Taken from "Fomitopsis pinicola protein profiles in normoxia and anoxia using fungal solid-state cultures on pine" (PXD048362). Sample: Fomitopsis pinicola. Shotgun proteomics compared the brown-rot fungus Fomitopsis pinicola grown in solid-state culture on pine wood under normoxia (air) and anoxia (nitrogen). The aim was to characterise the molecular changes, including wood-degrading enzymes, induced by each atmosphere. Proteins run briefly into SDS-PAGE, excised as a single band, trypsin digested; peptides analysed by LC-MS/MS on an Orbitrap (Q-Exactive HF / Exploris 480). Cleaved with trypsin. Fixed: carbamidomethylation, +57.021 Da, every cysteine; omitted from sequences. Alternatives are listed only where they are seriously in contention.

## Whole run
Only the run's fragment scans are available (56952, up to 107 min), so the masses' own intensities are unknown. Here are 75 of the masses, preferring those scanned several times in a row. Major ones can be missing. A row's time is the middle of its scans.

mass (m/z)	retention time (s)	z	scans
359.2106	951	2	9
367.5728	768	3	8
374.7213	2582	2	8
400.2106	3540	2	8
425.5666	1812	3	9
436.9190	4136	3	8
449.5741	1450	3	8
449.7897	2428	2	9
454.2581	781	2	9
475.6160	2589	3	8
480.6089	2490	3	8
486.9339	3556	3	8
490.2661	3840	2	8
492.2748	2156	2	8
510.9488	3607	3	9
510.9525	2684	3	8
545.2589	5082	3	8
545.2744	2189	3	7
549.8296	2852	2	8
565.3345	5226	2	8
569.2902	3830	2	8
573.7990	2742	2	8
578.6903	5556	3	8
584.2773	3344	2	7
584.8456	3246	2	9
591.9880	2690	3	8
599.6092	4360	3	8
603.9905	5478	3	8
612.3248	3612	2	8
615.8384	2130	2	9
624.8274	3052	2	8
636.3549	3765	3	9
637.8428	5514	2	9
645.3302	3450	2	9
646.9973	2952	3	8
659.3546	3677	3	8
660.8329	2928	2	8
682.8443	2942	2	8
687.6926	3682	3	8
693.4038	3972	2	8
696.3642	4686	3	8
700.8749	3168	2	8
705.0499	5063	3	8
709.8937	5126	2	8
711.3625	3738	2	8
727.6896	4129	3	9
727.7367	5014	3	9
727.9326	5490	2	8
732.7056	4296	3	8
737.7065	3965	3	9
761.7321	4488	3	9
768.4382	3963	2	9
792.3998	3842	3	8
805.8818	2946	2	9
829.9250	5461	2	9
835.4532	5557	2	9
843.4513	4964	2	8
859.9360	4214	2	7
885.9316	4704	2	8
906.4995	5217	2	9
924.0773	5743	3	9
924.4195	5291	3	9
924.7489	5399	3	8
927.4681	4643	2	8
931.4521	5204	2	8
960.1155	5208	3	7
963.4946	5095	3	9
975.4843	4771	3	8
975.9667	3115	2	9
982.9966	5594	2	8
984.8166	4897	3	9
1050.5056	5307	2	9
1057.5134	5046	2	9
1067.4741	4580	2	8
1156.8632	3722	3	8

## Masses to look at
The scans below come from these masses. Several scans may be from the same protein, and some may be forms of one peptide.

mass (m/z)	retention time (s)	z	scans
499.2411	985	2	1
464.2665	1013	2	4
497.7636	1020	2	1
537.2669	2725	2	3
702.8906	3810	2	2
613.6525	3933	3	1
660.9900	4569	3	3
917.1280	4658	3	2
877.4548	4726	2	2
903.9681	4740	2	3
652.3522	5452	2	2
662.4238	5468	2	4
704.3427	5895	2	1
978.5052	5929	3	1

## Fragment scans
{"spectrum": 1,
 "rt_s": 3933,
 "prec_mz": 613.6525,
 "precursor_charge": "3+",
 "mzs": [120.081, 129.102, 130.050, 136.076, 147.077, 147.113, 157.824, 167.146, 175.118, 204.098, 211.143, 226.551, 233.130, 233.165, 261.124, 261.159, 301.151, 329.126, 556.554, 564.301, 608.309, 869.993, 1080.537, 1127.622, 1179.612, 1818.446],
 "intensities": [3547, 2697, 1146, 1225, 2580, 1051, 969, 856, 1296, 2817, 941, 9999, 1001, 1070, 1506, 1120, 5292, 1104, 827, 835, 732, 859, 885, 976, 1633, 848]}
Top hit: KPHLIFNDDVPYVPGQ (highly likely)
Fragment assignments: 301.151 = y3, 120.081 = imm. F, 204.098 = y2, 147.077 = y1, 1179.612 = b10, 261.124 = PY internal, 136.076 = imm. Y, 130.050 = y1-NH3, 261.159 = IF internal, 233.165 = IF-CO internal, 233.130 = PY-CO internal, 1080.537 = b9

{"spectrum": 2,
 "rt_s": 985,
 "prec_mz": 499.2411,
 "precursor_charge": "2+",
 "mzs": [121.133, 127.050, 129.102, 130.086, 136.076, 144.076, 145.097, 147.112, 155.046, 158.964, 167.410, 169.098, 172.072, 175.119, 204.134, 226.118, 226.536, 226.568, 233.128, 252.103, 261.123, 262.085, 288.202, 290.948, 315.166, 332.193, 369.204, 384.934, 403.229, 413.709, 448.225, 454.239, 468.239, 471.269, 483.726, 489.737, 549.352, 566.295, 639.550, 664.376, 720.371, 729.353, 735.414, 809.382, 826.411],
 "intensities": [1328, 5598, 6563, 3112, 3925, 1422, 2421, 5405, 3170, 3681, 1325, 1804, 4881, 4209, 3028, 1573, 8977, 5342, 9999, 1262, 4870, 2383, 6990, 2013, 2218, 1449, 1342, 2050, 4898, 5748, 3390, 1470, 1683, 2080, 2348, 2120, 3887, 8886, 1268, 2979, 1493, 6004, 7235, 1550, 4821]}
Top hit: GNPYYAQGK (almost certain)
Fragment assignments: 566.295 = y5, 129.102 = y1-H2O, 729.353 = y6, 413.709 = y7²⁺, 147.112 = y1, 403.229 = y4, 172.072 = b2, 826.411 = y7, 136.076 = imm. Y, 155.046 = b2-NH3, 130.086 = y1-NH3, 204.134 = y2, 315.166 = y3-NH3, 809.382 = y7-NH3, 332.193 = y3, 144.076 = a2, 252.103 = b3-NH3

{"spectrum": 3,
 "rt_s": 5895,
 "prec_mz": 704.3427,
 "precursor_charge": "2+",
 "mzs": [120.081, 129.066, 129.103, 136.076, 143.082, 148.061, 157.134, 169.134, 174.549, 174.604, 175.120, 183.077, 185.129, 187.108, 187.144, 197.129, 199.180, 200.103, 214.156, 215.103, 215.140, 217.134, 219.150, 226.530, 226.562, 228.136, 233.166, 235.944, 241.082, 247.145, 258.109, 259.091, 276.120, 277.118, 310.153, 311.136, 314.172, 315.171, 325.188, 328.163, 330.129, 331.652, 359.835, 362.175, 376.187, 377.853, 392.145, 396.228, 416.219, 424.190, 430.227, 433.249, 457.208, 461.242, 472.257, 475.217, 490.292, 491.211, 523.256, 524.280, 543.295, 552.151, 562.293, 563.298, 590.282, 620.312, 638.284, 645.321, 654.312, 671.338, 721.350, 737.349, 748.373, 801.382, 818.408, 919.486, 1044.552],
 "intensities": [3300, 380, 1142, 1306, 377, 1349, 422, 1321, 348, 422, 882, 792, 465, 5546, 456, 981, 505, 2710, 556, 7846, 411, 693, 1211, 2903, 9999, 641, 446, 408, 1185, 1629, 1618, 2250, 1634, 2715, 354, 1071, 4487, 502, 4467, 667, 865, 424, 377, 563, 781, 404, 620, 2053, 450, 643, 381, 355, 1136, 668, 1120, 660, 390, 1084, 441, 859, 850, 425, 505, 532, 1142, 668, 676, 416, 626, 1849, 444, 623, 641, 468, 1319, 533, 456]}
Top hit: DVVFEFPVQAQE (almost certain)
Fragment assignments: 215.103 = b2, 187.108 = a2, 314.172 = b3, 325.188 = PVQ internal, 120.081 = imm. F, 259.091 = y2-NH3, 396.228 = PVQA internal, 671.338 = y6, 276.120 = y2, 258.109 = y2-H2O, 148.061 = y1, 818.408 = y7, 590.282 = b5, 457.208 = y4-H2O, 472.257 = FPVQ internal, 330.129 = y3-NH3, 376.187 = VFE internal, 461.242 = b4, 328.163 = QAQ internal, 475.217 = y4, 424.190 = FEF internal, 654.312 = y6-NH3, 737.349 = b6, 562.293 = a5, 801.382 = y7-NH3, 523.256 = VFEF internal, 433.249 = a4

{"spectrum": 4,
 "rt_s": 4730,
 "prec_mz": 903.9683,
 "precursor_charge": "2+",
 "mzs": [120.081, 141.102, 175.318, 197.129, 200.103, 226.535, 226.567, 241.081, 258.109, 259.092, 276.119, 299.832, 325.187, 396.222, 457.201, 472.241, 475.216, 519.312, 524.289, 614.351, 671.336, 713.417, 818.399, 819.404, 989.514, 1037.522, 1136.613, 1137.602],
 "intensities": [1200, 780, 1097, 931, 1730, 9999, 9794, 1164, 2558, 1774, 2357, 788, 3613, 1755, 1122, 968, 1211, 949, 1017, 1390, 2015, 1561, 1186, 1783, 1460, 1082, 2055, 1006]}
Compared with scan 3, this peptide measures about 399.25 Da heavier. Recurring here: scan 3's y2, y4, y6 and y7. Moved by the same mass: that scan's b2 to 614.351 (b6 here), b3 to 713.417 (b7 here), b5 to 989.514 (b9 here), b6 to 1136.613 (b10 here).
Top hit: LTGKDVVFEFPVQAQE (highly likely)
Fragment assignments: 325.187 = PVQ internal, 258.109 = y2-H2O, 276.119 = y2, 1136.613 = b10, 671.336 = y6, 259.092 = y2-NH3, 396.222 = PVQA internal, 713.417 = b7, 989.514 = b9, 614.351 = b6, 475.216 = y4, 120.081 = imm. F, 818.399 = y7, 457.201 = y4-H2O, 197.129 = b2-H2O

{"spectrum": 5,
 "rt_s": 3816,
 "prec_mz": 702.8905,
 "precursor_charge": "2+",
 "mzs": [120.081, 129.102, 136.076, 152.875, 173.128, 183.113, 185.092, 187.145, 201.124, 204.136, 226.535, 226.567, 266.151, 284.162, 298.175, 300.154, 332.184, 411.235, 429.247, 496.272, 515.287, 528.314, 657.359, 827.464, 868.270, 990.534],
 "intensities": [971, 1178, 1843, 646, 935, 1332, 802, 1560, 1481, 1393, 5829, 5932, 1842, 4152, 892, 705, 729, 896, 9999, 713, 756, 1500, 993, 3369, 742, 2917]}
Top hit: VTTLYGIEVPQGK (almost certain)
Fragment assignments: 429.247 = y4, 284.162 = b3-H2O, 827.464 = y8, 990.534 = y9, 136.076 = imm. Y, 528.314 = y5, 201.124 = b2, 204.136 = y2, 183.113 = b2-H2O, 129.102 = y1-H2O, 657.359 = y6, 173.128 = a2, 411.235 = y4-H2O

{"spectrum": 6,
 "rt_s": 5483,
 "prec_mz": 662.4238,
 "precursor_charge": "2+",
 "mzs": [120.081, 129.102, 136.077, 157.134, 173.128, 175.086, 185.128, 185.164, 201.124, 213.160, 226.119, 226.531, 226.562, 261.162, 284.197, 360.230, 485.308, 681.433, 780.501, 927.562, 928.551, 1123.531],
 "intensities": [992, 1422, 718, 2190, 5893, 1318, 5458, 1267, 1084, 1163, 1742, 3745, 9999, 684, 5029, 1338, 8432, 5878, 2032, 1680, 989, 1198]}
Top hit: AIVIFVPVPQLK (almost certain)
Fragment assignments: 485.308 = y4, 681.433 = y6, 185.128 = b2, 284.197 = b3, 157.134 = a2, 780.501 = y7, 226.119 = PQ internal, 927.562 = y8, 129.102 = y1-H2O, 360.230 = VIF internal, 185.164 = IV-CO internal, 213.160 = IV internal, 120.081 = imm. F, 261.162 = IF internal

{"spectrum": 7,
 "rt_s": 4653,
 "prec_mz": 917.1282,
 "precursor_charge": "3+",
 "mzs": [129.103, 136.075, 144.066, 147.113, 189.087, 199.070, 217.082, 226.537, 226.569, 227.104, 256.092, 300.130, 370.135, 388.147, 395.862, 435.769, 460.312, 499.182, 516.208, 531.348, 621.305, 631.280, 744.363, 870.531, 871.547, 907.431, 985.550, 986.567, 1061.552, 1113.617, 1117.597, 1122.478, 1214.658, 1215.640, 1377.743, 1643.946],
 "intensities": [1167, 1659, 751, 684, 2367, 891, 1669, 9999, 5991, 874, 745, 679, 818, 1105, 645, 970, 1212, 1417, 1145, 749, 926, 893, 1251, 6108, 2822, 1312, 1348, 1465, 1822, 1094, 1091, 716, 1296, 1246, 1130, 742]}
Top hit: DTGNQLTQYHTLYTQDPELATLVK (highly likely)
Fragment assignments: 870.531 = y8, 189.087 = a2, 217.082 = b2, 136.075 = imm. Y, 499.182 = b5-NH3, 985.550 = y9, 1214.658 = y11, 460.312 = y4, 129.103 = y1-H2O, 516.208 = b5, 1377.743 = y12, 388.147 = b4, 1113.617 = y10, 1117.597 = y19²⁺, 435.769 = y8²⁺, 199.070 = b2-H2O, 227.104 = PE internal, 370.135 = b4-H2O, 531.348 = y5, 256.092 = b3-H2O, 147.113 = y1, 300.130 = GNQ internal

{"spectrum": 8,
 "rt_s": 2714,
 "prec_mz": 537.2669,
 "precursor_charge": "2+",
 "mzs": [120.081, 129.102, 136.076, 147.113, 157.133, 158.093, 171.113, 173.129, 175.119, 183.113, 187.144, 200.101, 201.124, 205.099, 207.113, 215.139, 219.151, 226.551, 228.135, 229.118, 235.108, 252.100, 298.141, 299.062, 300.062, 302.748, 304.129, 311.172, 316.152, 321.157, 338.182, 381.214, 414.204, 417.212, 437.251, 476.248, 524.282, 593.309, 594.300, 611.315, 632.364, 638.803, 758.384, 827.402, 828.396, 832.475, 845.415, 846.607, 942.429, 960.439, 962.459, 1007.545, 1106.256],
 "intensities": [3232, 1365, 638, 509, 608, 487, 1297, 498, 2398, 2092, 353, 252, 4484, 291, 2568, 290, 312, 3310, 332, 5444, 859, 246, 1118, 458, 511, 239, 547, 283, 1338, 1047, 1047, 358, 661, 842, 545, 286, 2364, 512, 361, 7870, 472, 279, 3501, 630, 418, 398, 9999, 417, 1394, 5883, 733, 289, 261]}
Top hit: LDSFSSVYR (almost certain)
Fragment assignments: 845.415 = y7, 611.315 = y5, 960.439 = y8, 229.118 = b2, 201.124 = a2, 758.384 = y6, 120.081 = imm. F, 207.113 = SF-CO internal, 175.119 = y1, 524.282 = y4, 942.429 = y8-H2O, 316.152 = b3, 298.141 = b3-H2O, 321.157 = y2-NH3, 338.182 = y2, 235.108 = SF internal, 414.204 = y7-H2O²⁺, 136.076 = imm. Y, 827.402 = y7-H2O, 437.251 = y3, 593.309 = y5-H2O, 158.093 = y1-NH3, 828.396 = y7-NH3

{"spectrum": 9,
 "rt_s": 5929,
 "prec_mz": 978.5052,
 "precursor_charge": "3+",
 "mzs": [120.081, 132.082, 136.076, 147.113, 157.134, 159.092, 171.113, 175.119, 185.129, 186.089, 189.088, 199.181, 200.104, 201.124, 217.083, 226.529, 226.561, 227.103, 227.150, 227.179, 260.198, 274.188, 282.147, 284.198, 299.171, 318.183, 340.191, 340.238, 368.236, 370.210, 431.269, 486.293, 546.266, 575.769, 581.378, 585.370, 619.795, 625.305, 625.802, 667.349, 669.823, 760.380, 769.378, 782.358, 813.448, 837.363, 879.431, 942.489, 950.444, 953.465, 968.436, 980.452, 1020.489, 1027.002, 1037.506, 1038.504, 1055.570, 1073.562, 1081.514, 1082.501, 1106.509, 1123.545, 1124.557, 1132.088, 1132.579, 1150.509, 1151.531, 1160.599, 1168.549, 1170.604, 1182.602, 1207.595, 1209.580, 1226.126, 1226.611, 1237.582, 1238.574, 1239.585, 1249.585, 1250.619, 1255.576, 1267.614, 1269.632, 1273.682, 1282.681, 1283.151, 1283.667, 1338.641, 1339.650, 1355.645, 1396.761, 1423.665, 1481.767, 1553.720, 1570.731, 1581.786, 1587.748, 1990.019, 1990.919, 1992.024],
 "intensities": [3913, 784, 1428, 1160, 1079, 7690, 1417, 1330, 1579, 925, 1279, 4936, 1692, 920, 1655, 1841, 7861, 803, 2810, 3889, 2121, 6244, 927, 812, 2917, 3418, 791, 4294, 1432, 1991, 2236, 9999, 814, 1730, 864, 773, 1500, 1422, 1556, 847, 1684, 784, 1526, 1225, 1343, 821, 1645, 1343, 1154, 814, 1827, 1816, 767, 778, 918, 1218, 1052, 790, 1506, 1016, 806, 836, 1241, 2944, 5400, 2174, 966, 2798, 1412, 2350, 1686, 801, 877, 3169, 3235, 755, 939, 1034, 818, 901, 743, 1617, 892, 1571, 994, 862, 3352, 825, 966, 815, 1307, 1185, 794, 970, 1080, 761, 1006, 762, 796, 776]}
Top hit: PTTPPDETEISVAQAIIDLENNVPELK (almost certain)
Fragment assignments: 486.293 = y4, 1283.667 = y11, 299.171 = VAQ internal, 1170.604 = y10, 1150.509 = b11-H2O, 260.198 = y2, 370.210 = VAQA internal, 968.436 = b9, 1267.614 = b12, 1081.514 = b10, 171.113 = a2, 1168.549 = b11, 813.448 = y7, 942.489 = y8, 1396.761 = y12, 147.113 = y1, 1055.570 = y9, 1339.650 = b13 isotope, 282.147 = b3-H2O, 1338.641 = b13, 1249.585 = b12-H2O, 1992.024 = b19, 585.370 = y5

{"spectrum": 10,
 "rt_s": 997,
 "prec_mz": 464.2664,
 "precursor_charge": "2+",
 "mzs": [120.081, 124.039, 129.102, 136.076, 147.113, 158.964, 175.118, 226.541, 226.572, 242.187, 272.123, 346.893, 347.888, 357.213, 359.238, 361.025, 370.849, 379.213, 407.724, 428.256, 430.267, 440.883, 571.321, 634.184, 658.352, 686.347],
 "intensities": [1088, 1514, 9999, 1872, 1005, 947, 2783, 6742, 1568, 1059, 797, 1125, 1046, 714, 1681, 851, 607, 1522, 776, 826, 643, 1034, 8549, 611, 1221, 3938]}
Top hit: LKDPDIAR (almost certain)
Fragment assignments: 571.321 = y5, 686.347 = y6, 175.118 = y1, 359.238 = y3, 242.187 = b2, 407.724 = y7²⁺, 357.213 = b3

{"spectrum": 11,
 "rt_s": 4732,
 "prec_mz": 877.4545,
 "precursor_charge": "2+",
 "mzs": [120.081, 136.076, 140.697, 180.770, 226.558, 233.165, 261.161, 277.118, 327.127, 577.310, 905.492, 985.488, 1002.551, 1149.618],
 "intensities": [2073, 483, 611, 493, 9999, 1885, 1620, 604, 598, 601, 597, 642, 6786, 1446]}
Top hit: LFENTFPNTLDTTIK (highly likely)
Fragment assignments: 1002.551 = y9, 120.081 = imm. F, 233.165 = a2, 261.161 = b2, 1149.618 = y10, 277.118 = FE internal, 905.492 = y8

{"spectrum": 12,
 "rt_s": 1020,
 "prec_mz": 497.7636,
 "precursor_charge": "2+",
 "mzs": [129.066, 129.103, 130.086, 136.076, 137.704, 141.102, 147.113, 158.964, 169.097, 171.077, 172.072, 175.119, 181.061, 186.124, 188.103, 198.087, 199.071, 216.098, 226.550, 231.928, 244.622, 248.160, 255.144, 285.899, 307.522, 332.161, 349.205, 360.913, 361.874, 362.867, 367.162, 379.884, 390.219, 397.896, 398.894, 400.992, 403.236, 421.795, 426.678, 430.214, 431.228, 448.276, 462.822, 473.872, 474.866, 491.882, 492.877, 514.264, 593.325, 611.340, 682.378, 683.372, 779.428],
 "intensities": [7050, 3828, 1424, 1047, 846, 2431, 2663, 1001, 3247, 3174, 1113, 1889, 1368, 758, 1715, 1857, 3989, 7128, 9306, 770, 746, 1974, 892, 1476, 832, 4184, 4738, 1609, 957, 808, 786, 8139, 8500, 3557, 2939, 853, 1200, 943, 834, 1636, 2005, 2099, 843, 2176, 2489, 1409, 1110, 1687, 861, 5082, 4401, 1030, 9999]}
Top hit: TNPAYVTTK (almost certain)
Fragment assignments: 779.428 = y7, 390.219 = y7²⁺, 216.098 = b2, 611.340 = y5, 349.205 = y3, 682.378 = y6, 332.161 = PAY internal, 199.071 = b2-NH3, 129.103 = y1-H2O, 169.097 = PA internal, 147.113 = y1, 141.102 = PA-CO internal, 448.276 = y4, 431.228 = PAYV internal, 248.160 = y2, 198.087 = b2-H2O, 188.103 = a2, 130.086 = y1-NH3, 136.076 = imm. Y, 593.325 = y5-H2O, 367.162 = b4-NH3

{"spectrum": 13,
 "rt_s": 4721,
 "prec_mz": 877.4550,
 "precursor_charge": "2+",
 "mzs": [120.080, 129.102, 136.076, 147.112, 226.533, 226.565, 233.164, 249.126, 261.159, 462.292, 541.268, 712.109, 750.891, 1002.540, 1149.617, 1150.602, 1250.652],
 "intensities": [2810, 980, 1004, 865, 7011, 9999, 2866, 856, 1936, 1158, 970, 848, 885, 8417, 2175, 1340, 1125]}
Same precursor as scan 11 and at about the same time. The peaks in common include scan 11's b2, y9 and y10.
Top hit: LFENTFPNTLDTTIK (highly likely)
Fragment assignments: 1002.540 = y9, 233.164 = a2, 120.080 = imm. F, 1149.617 = y10, 261.159 = b2, 462.292 = y4, 1250.652 = y11, 129.102 = y1-H2O, 147.112 = y1

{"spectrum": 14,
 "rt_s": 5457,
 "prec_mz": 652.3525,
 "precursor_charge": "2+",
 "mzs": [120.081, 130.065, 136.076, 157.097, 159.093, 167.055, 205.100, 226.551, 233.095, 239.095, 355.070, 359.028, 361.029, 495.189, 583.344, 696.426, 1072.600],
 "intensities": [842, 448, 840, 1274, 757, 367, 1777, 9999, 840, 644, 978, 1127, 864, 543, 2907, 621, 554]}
Top hit: TMFDILPPELK (highly likely)
Fragment assignments: 583.344 = y5, 205.100 = a2, 120.081 = imm. F, 233.095 = b2, 696.426 = y6, 495.189 = b4

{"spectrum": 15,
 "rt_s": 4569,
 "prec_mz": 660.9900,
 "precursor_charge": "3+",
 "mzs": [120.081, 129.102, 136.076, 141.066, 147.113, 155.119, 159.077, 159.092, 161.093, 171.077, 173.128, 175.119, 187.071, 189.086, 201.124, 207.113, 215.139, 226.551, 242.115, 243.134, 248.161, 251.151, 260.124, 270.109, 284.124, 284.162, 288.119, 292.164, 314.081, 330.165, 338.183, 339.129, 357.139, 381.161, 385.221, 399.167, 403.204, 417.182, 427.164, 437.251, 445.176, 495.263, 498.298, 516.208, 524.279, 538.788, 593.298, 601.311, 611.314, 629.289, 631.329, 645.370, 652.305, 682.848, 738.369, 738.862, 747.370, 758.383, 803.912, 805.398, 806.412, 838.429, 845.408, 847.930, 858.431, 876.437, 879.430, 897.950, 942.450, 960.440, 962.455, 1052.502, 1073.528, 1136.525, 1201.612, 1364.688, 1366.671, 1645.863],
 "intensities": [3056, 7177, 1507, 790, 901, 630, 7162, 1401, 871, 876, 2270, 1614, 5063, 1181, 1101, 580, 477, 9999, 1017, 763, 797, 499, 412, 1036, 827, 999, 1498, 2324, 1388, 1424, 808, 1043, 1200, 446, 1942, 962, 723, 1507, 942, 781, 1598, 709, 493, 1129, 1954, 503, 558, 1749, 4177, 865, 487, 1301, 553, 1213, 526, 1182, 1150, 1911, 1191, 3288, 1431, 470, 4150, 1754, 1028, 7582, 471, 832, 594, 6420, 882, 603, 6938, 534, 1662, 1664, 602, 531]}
Against scan 8, this peptide measures about 907.43 Da heavier. Shared peaks include that scan's y1, y2, y3, y4, y5, y6, y7 and y8.
Top hit: DATSLEYKLDSFSSVYR (almost certain)
Fragment assignments: 159.077 = a2, 1073.528 = y9, 960.440 = y8, 187.071 = b2, 611.314 = y5, 845.408 = y7, 120.081 = imm. F, 292.164 = YK internal, 173.128 = SL-CO internal, 524.279 = y4, 758.383 = y6, 601.311 = y10²⁺, 1364.688 = y11, 1201.612 = y10, 175.119 = y1, 136.076 = imm. Y, 288.119 = b3, 330.165 = SLE internal, 682.848 = y11²⁺, 357.139 = b4-H2O, 803.912 = y13²⁺, 738.862 = y12-NH3²⁺, 189.086 = TS internal, 747.370 = y12²⁺, 201.124 = SL internal, 270.109 = b3-H2O, 171.077 = TS-H2O internal, 161.093 = TS-CO internal, 897.950 = y15²⁺, 338.183 = y2, 437.251 = y3, 243.134 = LE internal, 593.298 = y5-H2O, 738.369 = y12-H2O²⁺, 215.139 = LE-CO internal, 838.429 = y14-H2O²⁺, 260.124 = a3

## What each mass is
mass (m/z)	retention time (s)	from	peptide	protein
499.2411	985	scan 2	GNPYYAQGK	Glycoside hydrolase family 125 protein (S8EEV8)
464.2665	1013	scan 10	LKDPDIAR	Glycoside hydrolase family 125 protein (S8EEV8)
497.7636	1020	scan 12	TNPAYVTTK	Glycoside hydrolase family 125 protein (S8EEV8)
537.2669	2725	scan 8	LDSFSSVYR	Cns1/TTC4 wheel domain-containing protein (S8ECR7)
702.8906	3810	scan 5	VTTLYGIEVPQGK	TauD/TfdA-like domain-containing protein (S8DQ07)
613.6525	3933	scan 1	KPHLIFNDDVPYVPGQ	Glycoside hydrolase family 125 protein (S8EEV8)
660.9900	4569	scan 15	DATSLEYKLDSFSSVYR	Cns1/TTC4 wheel domain-containing protein (S8ECR7)
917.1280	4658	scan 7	DTGNQLTQYHTLYTQDPELATLVK	Glycoside hydrolase family 125 protein (S8EEV8)
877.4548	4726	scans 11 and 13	LFENTFPNTLDTTIK	Glycoside hydrolase family 125 protein (S8EEV8)
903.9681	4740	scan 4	LTGKDVVFEFPVQAQE	Cns1/TTC4 wheel domain-containing protein (S8ECR7)
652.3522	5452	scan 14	TMFDILPPELK	TauD/TfdA-like domain-containing protein (S8DQ07)
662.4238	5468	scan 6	AIVIFVPVPQLK	Cns1/TTC4 wheel domain-containing protein (S8ECR7)
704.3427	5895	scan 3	DVVFEFPVQAQE	Cns1/TTC4 wheel domain-containing protein (S8ECR7)
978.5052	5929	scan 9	PTTPPDETEISVAQAIIDLENNVPELK	Cns1/TTC4 wheel domain-containing protein (S8ECR7)

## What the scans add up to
- Scans 1, 2, 7, 10, 11, 12 and 13: 6 peptides of Glycoside hydrolase family 125 protein (FOMPIDRAFT_160163, S8EEV8, Fomitopsis schrenkii). These scans cover residues 73-95, 118-141, 382-390, 397-405 and 489-504 of its 504 residues.
- Scans 3, 4, 6, 8, 9 and 15: 6 peptides of Cns1/TTC4 wheel domain-containing protein (FOMPIDRAFT_151062, S8ECR7, Fomitopsis schrenkii). These scans cover residues 365-391, 413-424, 514-530 and 532-547 of its 547 residues.
- Scans 5 and 14: 2 peptides of TauD/TfdA-like domain-containing protein (FOMPIDRAFT_1026099, S8DQ07, Fomitopsis schrenkii). These scans cover residues 167-179 and 207-217 of its 396 residues.